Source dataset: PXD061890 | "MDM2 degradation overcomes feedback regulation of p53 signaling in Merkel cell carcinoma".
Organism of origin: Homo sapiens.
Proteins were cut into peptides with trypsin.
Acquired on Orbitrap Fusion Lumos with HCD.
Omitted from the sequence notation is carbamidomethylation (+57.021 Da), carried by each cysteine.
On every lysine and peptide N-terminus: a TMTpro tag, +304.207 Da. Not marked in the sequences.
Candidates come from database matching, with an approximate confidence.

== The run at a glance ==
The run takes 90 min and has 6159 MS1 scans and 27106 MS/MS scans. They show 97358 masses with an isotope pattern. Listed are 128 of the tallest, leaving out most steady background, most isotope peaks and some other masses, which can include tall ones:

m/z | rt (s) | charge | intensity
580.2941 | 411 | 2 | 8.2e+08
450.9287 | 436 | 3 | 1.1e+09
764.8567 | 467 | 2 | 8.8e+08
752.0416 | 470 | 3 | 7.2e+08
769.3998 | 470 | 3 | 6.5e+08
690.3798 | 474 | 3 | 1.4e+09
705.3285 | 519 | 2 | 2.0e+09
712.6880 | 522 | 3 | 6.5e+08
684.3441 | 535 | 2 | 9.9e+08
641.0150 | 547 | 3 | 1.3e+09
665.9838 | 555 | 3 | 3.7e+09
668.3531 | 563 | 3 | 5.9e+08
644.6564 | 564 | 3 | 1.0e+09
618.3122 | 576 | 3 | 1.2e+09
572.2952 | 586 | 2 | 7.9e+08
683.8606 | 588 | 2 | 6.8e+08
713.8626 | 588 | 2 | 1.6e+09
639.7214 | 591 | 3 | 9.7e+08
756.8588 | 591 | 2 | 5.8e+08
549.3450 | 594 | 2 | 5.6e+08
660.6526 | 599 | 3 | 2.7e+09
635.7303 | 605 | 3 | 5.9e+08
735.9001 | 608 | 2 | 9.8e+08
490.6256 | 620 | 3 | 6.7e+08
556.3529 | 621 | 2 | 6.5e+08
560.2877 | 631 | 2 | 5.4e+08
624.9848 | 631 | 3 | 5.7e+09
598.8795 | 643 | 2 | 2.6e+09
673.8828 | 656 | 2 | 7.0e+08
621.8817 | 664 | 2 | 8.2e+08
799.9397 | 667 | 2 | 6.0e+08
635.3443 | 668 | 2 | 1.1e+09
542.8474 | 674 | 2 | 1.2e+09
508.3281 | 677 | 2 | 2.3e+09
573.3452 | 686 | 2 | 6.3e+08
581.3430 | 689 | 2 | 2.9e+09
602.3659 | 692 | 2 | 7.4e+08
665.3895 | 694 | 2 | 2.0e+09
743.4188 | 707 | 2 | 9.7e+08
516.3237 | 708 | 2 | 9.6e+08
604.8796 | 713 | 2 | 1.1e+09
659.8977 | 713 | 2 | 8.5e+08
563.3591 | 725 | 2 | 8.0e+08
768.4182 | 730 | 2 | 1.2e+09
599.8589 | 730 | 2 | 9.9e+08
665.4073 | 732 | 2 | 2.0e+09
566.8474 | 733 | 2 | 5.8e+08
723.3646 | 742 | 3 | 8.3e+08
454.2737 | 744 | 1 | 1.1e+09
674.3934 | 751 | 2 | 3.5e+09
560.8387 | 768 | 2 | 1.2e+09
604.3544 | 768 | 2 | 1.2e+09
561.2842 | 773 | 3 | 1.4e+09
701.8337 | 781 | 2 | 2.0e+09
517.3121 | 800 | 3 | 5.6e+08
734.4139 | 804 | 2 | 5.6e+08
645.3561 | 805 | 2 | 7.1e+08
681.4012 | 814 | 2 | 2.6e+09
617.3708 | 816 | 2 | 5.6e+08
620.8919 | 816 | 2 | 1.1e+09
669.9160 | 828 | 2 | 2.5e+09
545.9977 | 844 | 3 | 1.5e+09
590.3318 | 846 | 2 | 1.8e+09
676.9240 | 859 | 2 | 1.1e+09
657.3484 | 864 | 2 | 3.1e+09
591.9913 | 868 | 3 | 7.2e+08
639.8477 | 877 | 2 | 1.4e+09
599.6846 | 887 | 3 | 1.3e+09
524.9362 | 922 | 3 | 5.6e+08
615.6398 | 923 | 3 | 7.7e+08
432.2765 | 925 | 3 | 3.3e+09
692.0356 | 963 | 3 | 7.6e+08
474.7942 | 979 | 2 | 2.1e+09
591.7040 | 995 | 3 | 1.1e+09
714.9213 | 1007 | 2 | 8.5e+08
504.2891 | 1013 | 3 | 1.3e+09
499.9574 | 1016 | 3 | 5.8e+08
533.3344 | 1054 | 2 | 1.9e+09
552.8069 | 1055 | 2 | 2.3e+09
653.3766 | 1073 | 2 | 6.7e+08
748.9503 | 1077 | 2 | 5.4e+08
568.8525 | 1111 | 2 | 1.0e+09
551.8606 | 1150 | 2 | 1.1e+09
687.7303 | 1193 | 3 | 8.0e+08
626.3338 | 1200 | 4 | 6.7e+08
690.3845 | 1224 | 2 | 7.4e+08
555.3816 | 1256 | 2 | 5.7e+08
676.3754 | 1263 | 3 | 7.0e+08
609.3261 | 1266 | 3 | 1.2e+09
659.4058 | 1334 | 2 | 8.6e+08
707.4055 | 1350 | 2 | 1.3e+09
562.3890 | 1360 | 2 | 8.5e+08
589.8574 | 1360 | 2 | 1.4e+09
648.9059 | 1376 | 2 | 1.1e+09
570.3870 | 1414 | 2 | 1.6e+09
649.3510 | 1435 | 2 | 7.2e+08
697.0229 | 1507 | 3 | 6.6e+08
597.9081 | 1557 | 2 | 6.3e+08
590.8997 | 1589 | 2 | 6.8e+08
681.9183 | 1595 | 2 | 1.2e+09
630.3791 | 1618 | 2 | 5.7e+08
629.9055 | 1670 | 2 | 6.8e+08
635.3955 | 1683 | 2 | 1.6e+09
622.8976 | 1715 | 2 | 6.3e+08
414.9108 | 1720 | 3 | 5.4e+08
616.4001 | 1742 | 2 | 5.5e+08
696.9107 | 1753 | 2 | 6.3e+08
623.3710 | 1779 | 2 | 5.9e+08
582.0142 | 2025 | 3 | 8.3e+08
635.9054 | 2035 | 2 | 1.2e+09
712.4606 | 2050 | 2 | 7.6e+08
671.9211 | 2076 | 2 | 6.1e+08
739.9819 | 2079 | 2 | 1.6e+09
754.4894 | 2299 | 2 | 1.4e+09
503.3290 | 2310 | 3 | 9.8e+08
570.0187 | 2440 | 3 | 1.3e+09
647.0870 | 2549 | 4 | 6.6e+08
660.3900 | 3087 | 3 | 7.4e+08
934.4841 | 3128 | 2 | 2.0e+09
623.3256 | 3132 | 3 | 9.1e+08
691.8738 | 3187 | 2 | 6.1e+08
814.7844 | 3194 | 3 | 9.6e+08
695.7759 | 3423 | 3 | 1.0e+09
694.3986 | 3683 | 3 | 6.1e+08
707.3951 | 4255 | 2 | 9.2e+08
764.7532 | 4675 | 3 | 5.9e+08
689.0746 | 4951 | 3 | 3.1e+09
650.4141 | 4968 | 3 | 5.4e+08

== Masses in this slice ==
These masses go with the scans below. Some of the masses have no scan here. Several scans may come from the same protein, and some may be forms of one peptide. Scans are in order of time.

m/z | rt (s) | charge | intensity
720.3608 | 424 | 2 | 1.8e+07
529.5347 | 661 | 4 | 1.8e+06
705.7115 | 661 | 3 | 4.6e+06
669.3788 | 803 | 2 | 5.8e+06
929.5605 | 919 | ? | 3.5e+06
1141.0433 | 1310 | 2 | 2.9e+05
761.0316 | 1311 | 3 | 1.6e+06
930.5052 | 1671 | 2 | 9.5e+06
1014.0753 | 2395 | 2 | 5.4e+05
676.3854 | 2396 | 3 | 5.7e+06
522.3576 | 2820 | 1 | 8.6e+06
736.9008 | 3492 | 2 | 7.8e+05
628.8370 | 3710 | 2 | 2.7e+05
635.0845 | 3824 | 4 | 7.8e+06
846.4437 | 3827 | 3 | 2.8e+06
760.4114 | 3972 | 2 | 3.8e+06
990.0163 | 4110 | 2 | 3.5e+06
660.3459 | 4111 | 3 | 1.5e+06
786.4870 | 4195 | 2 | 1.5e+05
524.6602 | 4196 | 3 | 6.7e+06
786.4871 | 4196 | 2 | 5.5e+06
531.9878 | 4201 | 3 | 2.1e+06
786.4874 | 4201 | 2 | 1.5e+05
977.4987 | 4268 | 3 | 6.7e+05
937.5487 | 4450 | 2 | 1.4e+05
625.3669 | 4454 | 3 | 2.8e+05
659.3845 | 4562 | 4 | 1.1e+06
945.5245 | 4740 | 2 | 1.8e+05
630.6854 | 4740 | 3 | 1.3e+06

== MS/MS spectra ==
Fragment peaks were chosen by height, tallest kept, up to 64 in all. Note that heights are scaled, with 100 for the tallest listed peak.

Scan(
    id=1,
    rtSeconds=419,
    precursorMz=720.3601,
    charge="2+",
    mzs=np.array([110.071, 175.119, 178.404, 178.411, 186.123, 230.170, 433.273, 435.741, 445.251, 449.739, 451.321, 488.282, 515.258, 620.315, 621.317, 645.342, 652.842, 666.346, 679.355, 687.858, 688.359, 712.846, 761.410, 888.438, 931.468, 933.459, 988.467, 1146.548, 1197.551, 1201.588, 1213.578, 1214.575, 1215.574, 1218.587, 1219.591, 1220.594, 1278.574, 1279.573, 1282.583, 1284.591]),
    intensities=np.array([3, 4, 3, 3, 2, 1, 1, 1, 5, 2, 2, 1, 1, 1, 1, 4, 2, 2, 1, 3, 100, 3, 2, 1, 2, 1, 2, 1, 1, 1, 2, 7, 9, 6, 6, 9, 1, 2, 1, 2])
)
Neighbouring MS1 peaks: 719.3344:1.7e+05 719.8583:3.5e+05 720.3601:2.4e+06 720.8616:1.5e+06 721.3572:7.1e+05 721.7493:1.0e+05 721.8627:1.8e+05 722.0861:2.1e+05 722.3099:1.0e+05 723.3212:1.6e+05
Peak assignments: 175.119 -> y1, 445.251 -> y4, 988.467 -> y9, 931.468 -> b6-CH4SO, 688.359 -> prec-CH4SO++
Best match: M(+15.99)AEVEDQAAR (confidence 90%)

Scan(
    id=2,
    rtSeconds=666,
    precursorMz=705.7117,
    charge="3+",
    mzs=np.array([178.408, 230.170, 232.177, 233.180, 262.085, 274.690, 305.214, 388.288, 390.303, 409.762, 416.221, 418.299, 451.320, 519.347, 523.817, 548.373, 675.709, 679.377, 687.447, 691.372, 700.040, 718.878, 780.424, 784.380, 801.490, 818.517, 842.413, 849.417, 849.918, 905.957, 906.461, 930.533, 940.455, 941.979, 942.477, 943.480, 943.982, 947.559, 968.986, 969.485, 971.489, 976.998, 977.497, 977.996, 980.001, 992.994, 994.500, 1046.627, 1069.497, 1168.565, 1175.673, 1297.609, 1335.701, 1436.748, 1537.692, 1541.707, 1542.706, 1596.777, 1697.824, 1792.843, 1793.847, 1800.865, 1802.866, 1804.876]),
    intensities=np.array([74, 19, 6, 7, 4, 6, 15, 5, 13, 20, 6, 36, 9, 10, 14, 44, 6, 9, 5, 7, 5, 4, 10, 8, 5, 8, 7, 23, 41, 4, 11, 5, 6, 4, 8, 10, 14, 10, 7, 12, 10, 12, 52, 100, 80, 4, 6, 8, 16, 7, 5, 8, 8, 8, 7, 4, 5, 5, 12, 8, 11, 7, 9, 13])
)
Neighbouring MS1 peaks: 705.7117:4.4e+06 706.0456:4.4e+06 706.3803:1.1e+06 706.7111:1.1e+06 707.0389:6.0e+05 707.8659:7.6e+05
Peak assignments: 451.320 -> y1, 548.373 -> y2, 274.690 -> y2++, 818.517 -> y4, 409.762 -> y4++, 947.559 -> y5, 1046.627 -> y6, 523.817 -> y6++, 1175.673 -> y7, 1335.701 -> y8, 1436.748 -> y9, 718.878 -> y9++, 1596.777 -> y10, 1697.824 -> y11, 849.417 -> y11++, 418.299 -> b1, 519.347 -> b2, 679.377 -> b3, 780.424 -> b4, 940.455 -> b5, 1069.497 -> b6, 1168.565 -> b7, 1297.609 -> b8, 784.380 -> b10++, 687.447 -> y3-NH3, 801.490 -> y4-NH3, 930.533 -> y5-NH3, 390.303 -> a1, 700.040 -> prec-NH3+++, 305.214 -> intact tag, 849.918 -> y11++ M+1
Best match: ITCTCEVENRPK (confidence 99%)

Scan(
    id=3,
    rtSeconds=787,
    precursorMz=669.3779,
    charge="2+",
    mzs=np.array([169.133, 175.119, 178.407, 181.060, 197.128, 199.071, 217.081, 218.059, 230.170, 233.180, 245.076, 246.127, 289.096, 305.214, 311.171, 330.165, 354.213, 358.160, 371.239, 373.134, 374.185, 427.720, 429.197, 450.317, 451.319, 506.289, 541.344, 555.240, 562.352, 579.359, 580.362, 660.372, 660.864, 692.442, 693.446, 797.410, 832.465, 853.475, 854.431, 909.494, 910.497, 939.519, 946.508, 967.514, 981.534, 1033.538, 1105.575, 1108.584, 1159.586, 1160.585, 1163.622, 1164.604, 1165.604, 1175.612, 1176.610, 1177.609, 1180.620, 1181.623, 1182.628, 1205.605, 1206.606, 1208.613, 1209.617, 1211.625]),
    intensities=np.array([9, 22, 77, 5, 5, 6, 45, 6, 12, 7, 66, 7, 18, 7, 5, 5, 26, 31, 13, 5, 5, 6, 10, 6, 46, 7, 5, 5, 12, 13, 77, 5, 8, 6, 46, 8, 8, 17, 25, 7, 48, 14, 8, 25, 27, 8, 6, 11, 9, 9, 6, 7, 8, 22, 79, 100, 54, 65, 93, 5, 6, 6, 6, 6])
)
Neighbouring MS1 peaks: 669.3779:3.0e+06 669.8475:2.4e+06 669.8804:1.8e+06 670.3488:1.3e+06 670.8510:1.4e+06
Peak assignments: 175.119 -> y1, 371.239 -> y3, 541.344 -> y5, 832.465 -> y7, 946.508 -> y8, 506.289 -> b2, 797.410 -> b4, 854.431 -> b5, 967.514 -> b6, 354.213 -> y3-NH3, 939.519 -> a6, 660.372 -> prec-H2O++, 660.864 -> prec-NH3++, 305.214 -> intact tag
Best match: SNYQGLPVR (confidence 90%)

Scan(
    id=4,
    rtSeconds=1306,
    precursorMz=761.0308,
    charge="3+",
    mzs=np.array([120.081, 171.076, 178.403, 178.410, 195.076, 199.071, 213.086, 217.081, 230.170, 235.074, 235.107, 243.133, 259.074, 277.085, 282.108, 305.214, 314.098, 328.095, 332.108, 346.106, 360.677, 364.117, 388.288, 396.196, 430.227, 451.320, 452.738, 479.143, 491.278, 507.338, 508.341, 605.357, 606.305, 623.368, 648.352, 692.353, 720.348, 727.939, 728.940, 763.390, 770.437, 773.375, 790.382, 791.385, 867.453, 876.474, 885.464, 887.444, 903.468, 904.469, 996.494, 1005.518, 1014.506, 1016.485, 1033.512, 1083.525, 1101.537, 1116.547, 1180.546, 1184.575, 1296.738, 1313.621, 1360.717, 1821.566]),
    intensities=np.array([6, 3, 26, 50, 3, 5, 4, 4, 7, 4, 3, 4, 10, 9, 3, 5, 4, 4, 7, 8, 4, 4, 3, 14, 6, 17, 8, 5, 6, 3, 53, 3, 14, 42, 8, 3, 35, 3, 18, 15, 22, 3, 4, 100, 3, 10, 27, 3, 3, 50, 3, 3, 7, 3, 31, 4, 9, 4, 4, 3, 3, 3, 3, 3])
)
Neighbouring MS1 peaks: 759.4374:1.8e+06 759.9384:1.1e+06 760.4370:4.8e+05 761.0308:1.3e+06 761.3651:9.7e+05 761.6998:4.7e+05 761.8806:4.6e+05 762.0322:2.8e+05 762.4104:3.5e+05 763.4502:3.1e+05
Peak assignments: 451.320 -> y1, 508.341 -> y2, 623.368 -> y3, 770.437 -> y4, 885.464 -> y5, 1014.506 -> y6, 1101.537 -> y7, 491.278 -> b2, 606.305 -> b3, 720.348 -> b4, 791.385 -> b5, 904.469 -> b6, 1033.512 -> b7, 1180.546 -> b8, 605.357 -> y3-H2O, 867.453 -> y5-H2O, 996.494 -> y6-H2O, 1083.525 -> y7-H2O, 1184.575 -> y8-CH4SO, 1313.621 -> y9-CH4SO, 773.375 -> b5-H2O, 887.444 -> b6-NH3, 1016.485 -> b7-NH3, 1116.547 -> b8-CH4SO, 692.353 -> a4, 763.390 -> a5, 876.474 -> a6, 1005.518 -> a7, 199.071 -> internal-SE-H2O, 217.081 -> internal-SE, 235.074 -> internal-M(+15.99)S, 243.133 -> internal-IE, 259.074 -> internal-EM(+15.99)-H2O, 277.085 -> internal-EM(+15.99), 314.098 -> internal-SED-H2O, 332.108 -> internal-SED, 346.106 -> internal-EM(+15.99)S-H2O, 364.117 -> internal-EM(+15.99)S, 479.143 -> internal-M(+15.99)SED, 120.081 -> immonium F, 305.214 -> intact tag
Best match: GEDNAIEM(+15.99)SEDFDGK (confidence 99%)

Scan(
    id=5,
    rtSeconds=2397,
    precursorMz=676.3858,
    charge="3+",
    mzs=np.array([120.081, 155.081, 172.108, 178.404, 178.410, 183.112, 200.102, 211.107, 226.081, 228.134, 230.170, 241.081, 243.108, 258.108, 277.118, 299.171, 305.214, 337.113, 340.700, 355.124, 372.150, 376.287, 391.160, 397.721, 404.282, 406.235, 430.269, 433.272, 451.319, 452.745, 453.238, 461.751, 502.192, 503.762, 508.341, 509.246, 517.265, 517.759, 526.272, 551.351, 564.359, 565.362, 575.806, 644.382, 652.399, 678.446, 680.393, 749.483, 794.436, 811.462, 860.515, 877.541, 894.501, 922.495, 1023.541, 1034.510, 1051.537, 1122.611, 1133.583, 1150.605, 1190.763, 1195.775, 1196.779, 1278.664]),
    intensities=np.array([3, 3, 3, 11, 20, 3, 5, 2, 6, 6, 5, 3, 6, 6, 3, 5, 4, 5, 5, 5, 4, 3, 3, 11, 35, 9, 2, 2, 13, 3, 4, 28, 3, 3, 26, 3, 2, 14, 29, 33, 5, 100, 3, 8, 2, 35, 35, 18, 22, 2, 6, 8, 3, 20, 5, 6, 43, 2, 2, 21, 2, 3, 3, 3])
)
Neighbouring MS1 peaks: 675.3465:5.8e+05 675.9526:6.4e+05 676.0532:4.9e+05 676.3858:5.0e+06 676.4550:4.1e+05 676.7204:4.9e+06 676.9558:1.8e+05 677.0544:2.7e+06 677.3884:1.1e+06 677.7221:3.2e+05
Peak assignments: 451.319 -> y1, 508.341 -> y2, 565.362 -> y3, 678.446 -> y4, 749.483 -> y5, 877.541 -> y6, 404.282 -> b1, 551.351 -> b2, 680.393 -> b3, 794.436 -> b4, 922.495 -> b5, 1051.537 -> b6, 1150.605 -> b7, 1278.664 -> b8, 860.515 -> y6-NH3, 1034.510 -> b6-NH3, 1133.583 -> b7-NH3, 376.287 -> a1, 652.399 -> a3, 894.501 -> a5, 1023.541 -> a6, 1122.611 -> a7, 172.108 -> internal-QA-CO, 200.102 -> internal-QA, 228.134 -> internal-VQ, 243.108 -> internal-NQ, 258.108 -> internal-QE, 277.118 -> internal-FE, 299.171 -> internal-VQA, 372.150 -> internal-ENQ, 391.160 -> internal-FEN, 120.081 -> immonium F, 305.214 -> intact tag
Best match: VFENQEVQAIGGK (confidence 99%)

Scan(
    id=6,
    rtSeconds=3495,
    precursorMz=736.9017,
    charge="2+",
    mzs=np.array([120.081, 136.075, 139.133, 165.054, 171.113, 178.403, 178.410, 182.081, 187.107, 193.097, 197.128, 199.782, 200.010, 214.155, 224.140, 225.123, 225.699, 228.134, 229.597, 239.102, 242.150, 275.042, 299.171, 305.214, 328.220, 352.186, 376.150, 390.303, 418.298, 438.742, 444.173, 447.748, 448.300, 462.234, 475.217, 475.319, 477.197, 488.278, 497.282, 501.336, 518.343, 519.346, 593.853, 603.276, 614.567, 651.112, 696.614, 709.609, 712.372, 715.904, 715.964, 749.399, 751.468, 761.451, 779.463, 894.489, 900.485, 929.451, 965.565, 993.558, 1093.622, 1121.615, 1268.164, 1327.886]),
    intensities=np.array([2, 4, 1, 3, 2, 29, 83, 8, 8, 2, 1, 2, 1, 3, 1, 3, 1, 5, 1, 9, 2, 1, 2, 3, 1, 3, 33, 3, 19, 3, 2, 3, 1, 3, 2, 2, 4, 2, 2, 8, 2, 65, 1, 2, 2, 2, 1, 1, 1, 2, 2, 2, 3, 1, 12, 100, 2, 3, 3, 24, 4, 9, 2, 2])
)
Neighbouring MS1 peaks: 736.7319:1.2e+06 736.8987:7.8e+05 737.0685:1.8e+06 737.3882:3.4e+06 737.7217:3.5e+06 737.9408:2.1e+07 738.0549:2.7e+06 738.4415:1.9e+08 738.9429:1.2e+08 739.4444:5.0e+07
Peak assignments: 182.081 -> y1, 239.102 -> y2, 352.186 -> y3, 418.298 -> b1, 519.346 -> b2, 779.463 -> b4, 894.489 -> b5, 993.558 -> b6, 1121.615 -> b7, 462.234 -> y4-H2O, 501.336 -> b2-H2O, 761.451 -> b4-H2O, 390.303 -> a1, 751.468 -> a4, 965.565 -> a6, 1093.622 -> a7, 171.113 -> internal-LG, 214.155 -> internal-QL-CO, 228.134 -> internal-VQ, 242.150 -> internal-QL, 299.171 -> internal-QLG, 376.150 -> internal-PYD, 475.217 -> internal-PYDV, 477.197 -> internal-TPYD, 603.276 -> internal-PYDVQ, 136.075 -> immonium Y, 305.214 -> intact tag
Best match: ITPYDVQLGY (confidence 99%)

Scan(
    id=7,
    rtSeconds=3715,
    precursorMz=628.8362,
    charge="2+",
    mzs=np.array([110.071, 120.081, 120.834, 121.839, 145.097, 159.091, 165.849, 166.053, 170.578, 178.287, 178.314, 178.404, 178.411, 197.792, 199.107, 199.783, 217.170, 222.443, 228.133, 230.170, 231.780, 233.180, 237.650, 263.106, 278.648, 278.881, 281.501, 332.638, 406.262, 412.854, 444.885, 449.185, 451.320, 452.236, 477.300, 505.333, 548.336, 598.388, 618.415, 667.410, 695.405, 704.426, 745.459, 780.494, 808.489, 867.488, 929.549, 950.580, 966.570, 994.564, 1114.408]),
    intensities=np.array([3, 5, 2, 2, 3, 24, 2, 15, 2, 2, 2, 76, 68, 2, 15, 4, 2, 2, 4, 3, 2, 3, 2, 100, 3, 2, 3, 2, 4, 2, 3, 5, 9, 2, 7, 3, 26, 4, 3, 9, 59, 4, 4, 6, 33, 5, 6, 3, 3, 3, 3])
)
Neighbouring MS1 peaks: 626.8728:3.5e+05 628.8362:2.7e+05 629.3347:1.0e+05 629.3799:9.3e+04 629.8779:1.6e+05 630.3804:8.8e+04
Peak assignments: 166.053 -> y1, 263.106 -> y2, 449.185 -> y3, 406.262 -> b1, 477.300 -> b2, 548.336 -> b3, 695.405 -> b4, 808.489 -> b5, 994.564 -> b6, 199.107 -> y2-CH4SO, 667.410 -> a4, 780.494 -> a5, 966.570 -> a6, 120.081 -> immonium F, 159.091 -> immonium W
Best match: TAAFIWPM(+15.99) (confidence 99%)

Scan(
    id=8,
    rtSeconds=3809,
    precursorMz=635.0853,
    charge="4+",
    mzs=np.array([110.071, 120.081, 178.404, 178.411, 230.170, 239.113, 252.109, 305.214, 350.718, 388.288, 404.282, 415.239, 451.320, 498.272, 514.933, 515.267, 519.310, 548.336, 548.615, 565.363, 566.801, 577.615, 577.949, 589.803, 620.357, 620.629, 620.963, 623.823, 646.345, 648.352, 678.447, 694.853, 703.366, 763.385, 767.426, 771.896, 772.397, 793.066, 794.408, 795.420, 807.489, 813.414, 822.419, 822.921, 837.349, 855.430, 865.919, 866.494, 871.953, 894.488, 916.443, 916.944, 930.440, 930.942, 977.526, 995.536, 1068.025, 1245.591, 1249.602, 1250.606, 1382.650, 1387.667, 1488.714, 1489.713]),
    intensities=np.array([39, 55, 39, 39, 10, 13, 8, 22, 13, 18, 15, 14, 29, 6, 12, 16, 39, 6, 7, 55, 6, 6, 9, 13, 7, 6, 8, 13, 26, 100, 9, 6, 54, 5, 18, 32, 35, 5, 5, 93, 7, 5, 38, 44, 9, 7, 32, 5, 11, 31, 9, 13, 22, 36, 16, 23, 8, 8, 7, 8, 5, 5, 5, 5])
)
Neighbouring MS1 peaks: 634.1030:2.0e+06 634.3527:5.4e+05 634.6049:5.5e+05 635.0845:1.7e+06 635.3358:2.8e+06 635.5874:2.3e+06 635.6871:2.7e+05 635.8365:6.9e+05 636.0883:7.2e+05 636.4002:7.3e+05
Peak assignments: 451.320 -> y1, 565.363 -> y2, 678.447 -> y3, 807.489 -> y4, 589.803 -> y7++, 646.345 -> y8++, 703.366 -> y9++, 771.896 -> y10++, 514.933 -> y10+++, 822.419 -> y11++, 548.615 -> y11+++, 871.953 -> y12++, 404.282 -> b1, 519.310 -> b2, 648.352 -> b3, 795.420 -> b4, 894.488 -> b5, 995.536 -> b6, 566.801 -> b7++, 623.823 -> b8++, 865.919 -> b12++, 930.440 -> b13++, 548.336 -> y2-NH3, 694.853 -> y9-NH3++, 763.385 -> y10-NH3++, 813.414 -> y11-H2O++, 977.526 -> b6-H2O, 620.357 -> a3, 767.426 -> a4, 866.494 -> a5, 239.113 -> internal-TH, 252.109 -> internal-HN, 110.071 -> immonium H, 120.081 -> immonium F, 305.214 -> intact tag, 515.267 -> y10+++ M+1, 772.397 -> y10++ M+1, 822.921 -> y11++ M+1, 930.942 -> b13++ M+1
Best match: VDEFVTHNLSFDEINK and a sodium ion in place of a proton (+21.982 Da), position not fixed by the fragments (confidence 90%)

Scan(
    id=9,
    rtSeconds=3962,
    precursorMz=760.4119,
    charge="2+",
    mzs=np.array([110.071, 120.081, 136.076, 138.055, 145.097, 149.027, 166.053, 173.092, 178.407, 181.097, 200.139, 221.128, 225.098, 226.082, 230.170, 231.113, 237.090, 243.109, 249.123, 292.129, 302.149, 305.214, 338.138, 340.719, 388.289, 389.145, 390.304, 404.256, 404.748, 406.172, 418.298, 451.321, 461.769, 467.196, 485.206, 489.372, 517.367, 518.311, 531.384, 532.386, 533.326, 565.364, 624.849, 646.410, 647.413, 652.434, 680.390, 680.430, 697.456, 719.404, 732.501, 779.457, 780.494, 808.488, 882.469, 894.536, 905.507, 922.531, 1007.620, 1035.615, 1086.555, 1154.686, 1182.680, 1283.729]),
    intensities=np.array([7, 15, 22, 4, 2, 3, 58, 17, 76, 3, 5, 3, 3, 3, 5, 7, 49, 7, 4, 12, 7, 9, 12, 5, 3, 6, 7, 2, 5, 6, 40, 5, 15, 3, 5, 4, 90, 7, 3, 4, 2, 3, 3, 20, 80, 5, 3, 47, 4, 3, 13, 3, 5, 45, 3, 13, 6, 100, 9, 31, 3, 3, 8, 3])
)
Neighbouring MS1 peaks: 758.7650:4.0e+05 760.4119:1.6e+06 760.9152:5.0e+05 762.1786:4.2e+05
Peak assignments: 166.053 -> y1, 237.090 -> y2, 338.138 -> y3, 485.206 -> y4, 418.298 -> b1, 517.367 -> b2, 680.430 -> b3, 808.488 -> b4, 922.531 -> b5, 1035.615 -> b6, 1182.680 -> b7, 1283.729 -> b8, 173.092 -> y2-CH4SO, 467.196 -> y4-H2O, 905.507 -> b5-NH3, 390.304 -> a1, 489.372 -> a2, 652.434 -> a3, 780.494 -> a4, 894.536 -> a5, 1007.620 -> a6, 1154.686 -> a7, 221.128 -> internal-FT-CO, 231.113 -> internal-FT-H2O, 243.109 -> internal-QN, 249.123 -> internal-FT, 292.129 -> internal-YQ, 406.172 -> internal-YQN, 120.081 -> immonium F, 136.076 -> immonium Y, 305.214 -> intact tag
Best match: LVYQNIFTAM(+15.99) (confidence 99%)

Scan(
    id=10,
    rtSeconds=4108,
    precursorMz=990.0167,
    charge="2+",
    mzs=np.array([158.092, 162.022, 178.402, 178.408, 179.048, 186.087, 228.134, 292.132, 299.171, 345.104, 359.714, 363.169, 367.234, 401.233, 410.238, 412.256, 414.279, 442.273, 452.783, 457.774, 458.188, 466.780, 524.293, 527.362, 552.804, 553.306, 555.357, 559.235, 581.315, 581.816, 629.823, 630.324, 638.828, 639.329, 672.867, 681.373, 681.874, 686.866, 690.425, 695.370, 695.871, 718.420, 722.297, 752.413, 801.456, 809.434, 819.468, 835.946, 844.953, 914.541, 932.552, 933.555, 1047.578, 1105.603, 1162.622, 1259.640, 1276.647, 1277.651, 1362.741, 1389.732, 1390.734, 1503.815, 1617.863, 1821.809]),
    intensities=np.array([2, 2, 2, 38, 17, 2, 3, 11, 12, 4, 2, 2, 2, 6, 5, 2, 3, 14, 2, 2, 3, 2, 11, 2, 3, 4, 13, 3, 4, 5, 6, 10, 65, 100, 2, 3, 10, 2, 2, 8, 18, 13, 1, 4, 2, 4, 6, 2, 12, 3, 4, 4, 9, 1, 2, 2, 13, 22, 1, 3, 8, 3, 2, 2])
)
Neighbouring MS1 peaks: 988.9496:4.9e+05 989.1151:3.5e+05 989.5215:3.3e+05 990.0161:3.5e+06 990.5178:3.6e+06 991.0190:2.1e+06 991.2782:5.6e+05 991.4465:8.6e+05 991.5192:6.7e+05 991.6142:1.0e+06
Peak assignments: 179.048 -> y1, 292.132 -> y2, 363.169 -> y3, 442.273 -> b1, 555.357 -> b2, 718.420 -> b3, 819.468 -> b4, 932.552 -> b5, 1047.578 -> b6, 552.804 -> b7++, 581.315 -> b8++, 1276.647 -> b9, 638.828 -> b9++, 1389.732 -> b10, 695.370 -> b10++, 801.456 -> b4-H2O, 914.541 -> b5-H2O, 629.823 -> b9-H2O++, 835.946 -> b13-NH3++, 414.279 -> a1, 527.362 -> a2, 690.425 -> a3, 299.171 -> internal-INA, 345.104 -> internal-DGGD, 412.256 -> internal-IINA, 553.306 -> b7++ M+1, 581.816 -> b8++ M+1, 639.329 -> b9++ M+1, 933.555 -> b5 M+1
Best match: HLYTLDGGDIINALC (confidence 99%)

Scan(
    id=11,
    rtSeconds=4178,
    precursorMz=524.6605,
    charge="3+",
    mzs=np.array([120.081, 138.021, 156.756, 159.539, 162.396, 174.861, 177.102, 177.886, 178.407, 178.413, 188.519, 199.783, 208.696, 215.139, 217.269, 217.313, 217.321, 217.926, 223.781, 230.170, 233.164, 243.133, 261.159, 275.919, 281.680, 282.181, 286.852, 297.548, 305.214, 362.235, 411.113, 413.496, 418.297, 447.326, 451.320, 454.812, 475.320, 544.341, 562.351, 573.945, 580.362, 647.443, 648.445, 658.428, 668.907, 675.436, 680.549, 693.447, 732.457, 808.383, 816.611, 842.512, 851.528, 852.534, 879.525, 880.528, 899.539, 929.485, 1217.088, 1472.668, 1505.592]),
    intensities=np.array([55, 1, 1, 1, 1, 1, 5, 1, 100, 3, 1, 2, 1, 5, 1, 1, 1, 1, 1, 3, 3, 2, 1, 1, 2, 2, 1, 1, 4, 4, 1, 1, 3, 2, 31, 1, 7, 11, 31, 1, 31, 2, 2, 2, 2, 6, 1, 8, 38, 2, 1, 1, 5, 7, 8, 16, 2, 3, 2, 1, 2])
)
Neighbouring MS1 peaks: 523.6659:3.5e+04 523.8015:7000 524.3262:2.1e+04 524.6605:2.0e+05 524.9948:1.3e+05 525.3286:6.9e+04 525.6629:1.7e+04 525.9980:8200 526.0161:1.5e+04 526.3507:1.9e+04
Peak assignments: 451.320 -> y1, 580.362 -> y2, 693.447 -> y3, 362.235 -> b1, 475.320 -> b2, 562.351 -> b3, 675.436 -> b4, 732.457 -> b5, 879.525 -> b6, 281.680 -> y2-H2O++, 544.341 -> b3-H2O, 447.326 -> a2, 647.443 -> a4, 851.528 -> a6, 215.139 -> internal-LE-CO, 233.164 -> internal-FL-CO, 243.133 -> internal-LE, 261.159 -> internal-FL, 120.081 -> immonium F, 305.214 -> intact tag
Best match: GLSLGFLEK (confidence 99%)

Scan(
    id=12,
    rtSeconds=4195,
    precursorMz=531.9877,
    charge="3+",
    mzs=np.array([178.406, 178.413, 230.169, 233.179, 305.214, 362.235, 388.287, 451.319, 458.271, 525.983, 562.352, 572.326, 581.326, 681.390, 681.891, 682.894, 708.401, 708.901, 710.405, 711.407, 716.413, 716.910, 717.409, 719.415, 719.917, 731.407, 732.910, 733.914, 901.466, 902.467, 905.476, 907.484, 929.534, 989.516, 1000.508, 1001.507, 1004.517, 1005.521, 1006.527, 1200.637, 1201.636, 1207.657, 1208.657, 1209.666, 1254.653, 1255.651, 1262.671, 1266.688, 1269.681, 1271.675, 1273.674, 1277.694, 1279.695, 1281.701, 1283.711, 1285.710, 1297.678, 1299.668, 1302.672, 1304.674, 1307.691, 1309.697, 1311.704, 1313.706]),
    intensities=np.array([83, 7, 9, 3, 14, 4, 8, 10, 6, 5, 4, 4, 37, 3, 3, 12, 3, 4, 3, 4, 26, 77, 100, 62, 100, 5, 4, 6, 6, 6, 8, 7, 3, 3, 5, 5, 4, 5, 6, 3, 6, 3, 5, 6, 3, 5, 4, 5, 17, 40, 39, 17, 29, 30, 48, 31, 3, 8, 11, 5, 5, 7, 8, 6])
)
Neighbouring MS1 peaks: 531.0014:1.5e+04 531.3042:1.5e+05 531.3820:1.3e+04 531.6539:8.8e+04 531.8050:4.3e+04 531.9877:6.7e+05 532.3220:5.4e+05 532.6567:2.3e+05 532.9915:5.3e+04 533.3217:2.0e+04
Peak assignments: -
Best match: unassigned

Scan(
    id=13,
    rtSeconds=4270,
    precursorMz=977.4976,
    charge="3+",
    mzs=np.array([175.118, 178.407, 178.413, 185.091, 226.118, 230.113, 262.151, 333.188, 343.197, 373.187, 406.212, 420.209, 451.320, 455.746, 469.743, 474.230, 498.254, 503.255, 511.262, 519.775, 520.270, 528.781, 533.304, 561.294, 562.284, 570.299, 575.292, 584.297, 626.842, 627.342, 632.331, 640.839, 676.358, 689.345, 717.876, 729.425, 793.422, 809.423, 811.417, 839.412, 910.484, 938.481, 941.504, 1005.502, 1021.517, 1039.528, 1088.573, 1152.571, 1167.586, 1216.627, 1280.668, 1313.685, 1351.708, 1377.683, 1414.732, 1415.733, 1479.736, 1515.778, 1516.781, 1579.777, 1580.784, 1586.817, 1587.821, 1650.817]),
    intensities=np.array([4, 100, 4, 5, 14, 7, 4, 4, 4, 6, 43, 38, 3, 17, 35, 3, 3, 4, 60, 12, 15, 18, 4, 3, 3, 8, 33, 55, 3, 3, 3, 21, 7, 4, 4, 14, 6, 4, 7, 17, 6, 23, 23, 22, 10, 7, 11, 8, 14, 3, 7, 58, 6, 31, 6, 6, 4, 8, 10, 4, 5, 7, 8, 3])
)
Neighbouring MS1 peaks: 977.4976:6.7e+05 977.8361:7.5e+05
Peak assignments: 175.118 -> y1, 262.151 -> y2, 333.188 -> y3, 533.304 -> y5, 793.422 -> y7, 1005.502 -> y9, 503.255 -> y9++, 1152.571 -> y10, 1377.683 -> y12, 689.345 -> y12++, 1579.777 -> y14, 1650.817 -> y15, 839.412 -> b5, 420.209 -> b5++, 938.481 -> b6, 469.743 -> b6++, 1039.528 -> b7, 520.270 -> b7++, 1167.586 -> b8, 584.297 -> b8++, 1280.668 -> b9, 640.839 -> b9++, 1351.708 -> b10, 676.358 -> b10++, 729.425 -> y7-CH4SO, 941.504 -> y9-CH4SO, 1088.573 -> y10-CH4SO, 1216.627 -> y11-CH4SO, 1313.685 -> y12-CH4SO, 1414.732 -> y13-CH4SO, 1515.778 -> y14-CH4SO, 1586.817 -> y15-CH4SO, 1021.517 -> b7-H2O, 511.262 -> b7-H2O++, 575.292 -> b8-H2O++, 632.331 -> b9-NH3++, 717.876 -> b11-H2O++, 811.417 -> a5, 910.484 -> a6, 226.118 -> internal-PQ, 230.113 -> internal-TQ, 343.197 -> internal-TQI, 373.187 -> internal-PQF, 1415.733 -> y13-CH4SO M+1, 1516.781 -> y14-CH4SO M+1, 1580.784 -> y14 M+1, 1587.821 -> y15-CH4SO M+1
Best match: GHN(-17.03)GWVTQIATTPQFPDM(+15.99)ILSASR (confidence 70%); alternatively anything else (confidence 30%)

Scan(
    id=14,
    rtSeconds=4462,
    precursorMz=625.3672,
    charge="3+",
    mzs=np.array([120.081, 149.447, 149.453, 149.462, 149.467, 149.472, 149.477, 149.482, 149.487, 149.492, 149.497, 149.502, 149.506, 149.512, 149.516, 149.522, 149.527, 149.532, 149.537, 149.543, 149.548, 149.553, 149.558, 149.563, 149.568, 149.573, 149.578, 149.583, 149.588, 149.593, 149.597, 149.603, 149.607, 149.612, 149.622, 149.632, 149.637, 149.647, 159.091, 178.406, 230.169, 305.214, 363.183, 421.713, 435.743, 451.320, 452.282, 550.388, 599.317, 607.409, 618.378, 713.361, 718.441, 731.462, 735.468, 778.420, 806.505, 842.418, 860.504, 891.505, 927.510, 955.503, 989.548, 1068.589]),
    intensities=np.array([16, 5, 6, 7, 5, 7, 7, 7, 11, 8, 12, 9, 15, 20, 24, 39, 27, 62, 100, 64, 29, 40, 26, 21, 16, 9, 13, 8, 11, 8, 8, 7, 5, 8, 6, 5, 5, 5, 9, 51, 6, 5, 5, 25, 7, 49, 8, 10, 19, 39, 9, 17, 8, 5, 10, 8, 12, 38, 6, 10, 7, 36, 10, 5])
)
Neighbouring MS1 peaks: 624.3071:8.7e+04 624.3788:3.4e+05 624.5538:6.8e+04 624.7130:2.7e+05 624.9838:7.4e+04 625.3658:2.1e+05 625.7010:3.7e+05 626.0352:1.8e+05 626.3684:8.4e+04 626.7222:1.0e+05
Peak assignments: 451.320 -> y1, 550.388 -> y2, 607.409 -> y3, 735.468 -> y4, 806.505 -> y5, 452.282 -> b1, 599.317 -> b2, 842.418 -> b4, 955.503 -> b5, 1068.589 -> b6, 718.441 -> y4-NH3, 778.420 -> b4-CH4SO, 891.505 -> b5-CH4SO, 927.510 -> a5, 120.081 -> immonium F, 159.091 -> immonium W, 305.214 -> intact tag
Best match: FM(+15.99)WGLIAQGVK (confidence 99%)

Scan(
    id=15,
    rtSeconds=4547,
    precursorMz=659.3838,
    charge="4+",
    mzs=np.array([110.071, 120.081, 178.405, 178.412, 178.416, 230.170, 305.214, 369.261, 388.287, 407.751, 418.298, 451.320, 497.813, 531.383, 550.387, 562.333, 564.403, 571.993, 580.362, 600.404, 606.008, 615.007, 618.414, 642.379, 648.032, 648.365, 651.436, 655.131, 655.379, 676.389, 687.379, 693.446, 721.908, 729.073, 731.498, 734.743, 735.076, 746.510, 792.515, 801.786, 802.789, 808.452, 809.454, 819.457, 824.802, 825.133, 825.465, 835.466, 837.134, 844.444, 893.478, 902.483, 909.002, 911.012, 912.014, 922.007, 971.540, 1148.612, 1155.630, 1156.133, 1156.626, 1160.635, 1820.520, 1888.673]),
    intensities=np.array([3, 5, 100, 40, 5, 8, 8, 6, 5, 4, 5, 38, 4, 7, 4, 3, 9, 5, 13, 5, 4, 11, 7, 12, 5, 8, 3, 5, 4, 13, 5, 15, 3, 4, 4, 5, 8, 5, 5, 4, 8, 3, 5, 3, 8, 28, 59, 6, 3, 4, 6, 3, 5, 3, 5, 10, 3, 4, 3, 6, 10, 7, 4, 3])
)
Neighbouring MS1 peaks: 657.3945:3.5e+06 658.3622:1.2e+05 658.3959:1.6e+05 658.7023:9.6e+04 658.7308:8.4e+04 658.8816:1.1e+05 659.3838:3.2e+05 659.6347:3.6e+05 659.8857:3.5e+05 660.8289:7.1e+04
Peak assignments: 451.320 -> y1, 580.362 -> y2, 693.446 -> y3, 792.515 -> y4, 369.261 -> b1++, 497.813 -> b3++, 562.333 -> b4++, 687.379 -> b6++, 922.007 -> b10++, 971.540 -> b11++, 655.131 -> prec-NH3++++, 305.214 -> intact tag, 655.379 -> prec-NH3++++ M+1
Best match: KQEEIDVIQEVLEK + a sodium ion in place of a proton (+21.982 Da) (site open) (confidence 90%)

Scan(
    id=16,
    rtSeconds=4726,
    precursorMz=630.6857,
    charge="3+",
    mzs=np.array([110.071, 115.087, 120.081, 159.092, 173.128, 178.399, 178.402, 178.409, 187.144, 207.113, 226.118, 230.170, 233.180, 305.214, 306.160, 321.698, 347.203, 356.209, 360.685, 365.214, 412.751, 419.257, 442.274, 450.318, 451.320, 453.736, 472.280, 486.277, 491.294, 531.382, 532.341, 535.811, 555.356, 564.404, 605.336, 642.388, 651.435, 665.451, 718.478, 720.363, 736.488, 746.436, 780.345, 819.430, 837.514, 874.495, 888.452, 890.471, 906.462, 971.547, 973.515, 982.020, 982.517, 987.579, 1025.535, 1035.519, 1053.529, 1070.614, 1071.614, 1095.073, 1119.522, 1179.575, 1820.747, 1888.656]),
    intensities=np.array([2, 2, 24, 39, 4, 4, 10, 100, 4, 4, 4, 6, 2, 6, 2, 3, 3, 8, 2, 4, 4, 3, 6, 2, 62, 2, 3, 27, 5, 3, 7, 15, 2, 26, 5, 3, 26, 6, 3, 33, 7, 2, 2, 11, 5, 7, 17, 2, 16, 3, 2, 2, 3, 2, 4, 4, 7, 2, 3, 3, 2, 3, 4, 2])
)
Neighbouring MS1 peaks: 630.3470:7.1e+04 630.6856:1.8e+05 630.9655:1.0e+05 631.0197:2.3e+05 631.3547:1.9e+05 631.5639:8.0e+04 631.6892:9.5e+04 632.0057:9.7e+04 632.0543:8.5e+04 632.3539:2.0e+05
Peak assignments: 451.320 -> y1, 564.404 -> y2, 651.435 -> y3, 837.514 -> y4, 419.257 -> y4++, 1071.614 -> y6, 491.294 -> b1, 605.336 -> b2, 720.363 -> b3, 819.430 -> b4, 906.462 -> b5, 1053.529 -> b6, 888.452 -> b5-H2O, 1035.519 -> b6-H2O, 1025.535 -> a6, 120.081 -> immonium F, 159.092 -> immonium W, 305.214 -> intact tag
Best match: WNDVSFWSIK (confidence 99%)

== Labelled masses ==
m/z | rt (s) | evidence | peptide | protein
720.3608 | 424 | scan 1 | M(+15.99)AEVEDQAAR | DDX42
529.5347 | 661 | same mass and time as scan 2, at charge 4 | ITCTCEVENRPK | CHN1
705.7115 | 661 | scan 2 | ITCTCEVENRPK | CHN1
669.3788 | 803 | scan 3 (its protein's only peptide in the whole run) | SNYQGLPVR | SRPK2 (rests on one peptide)
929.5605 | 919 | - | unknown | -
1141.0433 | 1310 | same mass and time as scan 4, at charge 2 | GEDNAIEM(+15.99)SEDFDGK | MDN1
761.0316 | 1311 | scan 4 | GEDNAIEM(+15.99)SEDFDGK | MDN1
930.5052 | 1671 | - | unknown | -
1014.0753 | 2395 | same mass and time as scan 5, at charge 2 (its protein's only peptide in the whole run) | VFENQEVQAIGGK | RAD17 (rests on one peptide)
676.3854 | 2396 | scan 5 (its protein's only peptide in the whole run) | VFENQEVQAIGGK | RAD17 (rests on one peptide)
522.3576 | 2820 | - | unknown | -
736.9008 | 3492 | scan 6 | ITPYDVQLGY | MDN1
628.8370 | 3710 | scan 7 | TAAFIWPM(+15.99) | DDX42
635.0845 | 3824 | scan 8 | VDEFVTHNLSFDEINK + a sodium ion in place of a proton (+21.982 Da) (site open) | ADH5
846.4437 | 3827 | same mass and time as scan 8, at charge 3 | VDEFVTHNLSFDEINK and a sodium ion in place of a proton (+21.982 Da), position not fixed by the fragments | ADH5
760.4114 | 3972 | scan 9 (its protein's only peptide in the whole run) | LVYQNIFTAM(+15.99) | GNA11 (or a close relative) (rests on one peptide)
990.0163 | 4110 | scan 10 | HLYTLDGGDIINALC | RACK1
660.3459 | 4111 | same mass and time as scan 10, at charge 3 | HLYTLDGGDIINALC | RACK1
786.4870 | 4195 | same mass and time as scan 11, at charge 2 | GLSLGFLEK | MDN1
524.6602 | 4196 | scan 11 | GLSLGFLEK | MDN1
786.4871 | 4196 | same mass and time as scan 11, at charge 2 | GLSLGFLEK | MDN1
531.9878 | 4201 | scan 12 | unknown | -
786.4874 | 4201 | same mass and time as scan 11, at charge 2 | GLSLGFLEK | MDN1
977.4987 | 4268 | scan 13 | GHN(-17.03)GWVTQIATTPQFPDM(+15.99)ILSASR (uncertain) | RACK1, if the peptide is right
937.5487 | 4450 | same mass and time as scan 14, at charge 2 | FM(+15.99)WGLIAQGVK | CHN1
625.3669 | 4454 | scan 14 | FM(+15.99)WGLIAQGVK | CHN1
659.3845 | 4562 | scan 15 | KQEEIDVIQEVLEK and a sodium ion in place of a proton (+21.982 Da), position not fixed by the fragments | MDN1
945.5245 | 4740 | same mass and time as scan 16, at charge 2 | WNDVSFWSIK | MDN1
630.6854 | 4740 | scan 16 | WNDVSFWSIK | MDN1

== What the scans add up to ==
- Scans 1 and 7: 2 peptides of ATP-dependent RNA helicase DDX42 (DDX42, Q86XP3). These scans cover residues 120-129 and 304-311 of its 938 residues.
- Scans 2 and 14: 2 peptides of N-chimaerin (CHN1, P15882). These scans cover residues 33-44 and 225-235 of its 459 residues.
- Scans 4, 6, 11, 15 and 16: 5 peptides of Midasin (MDN1, Q9NU22). These scans cover residues 1312-1325, 2013-2022, 2897-2905, 3951-3960 and 4722-4736 of its 5596 residues.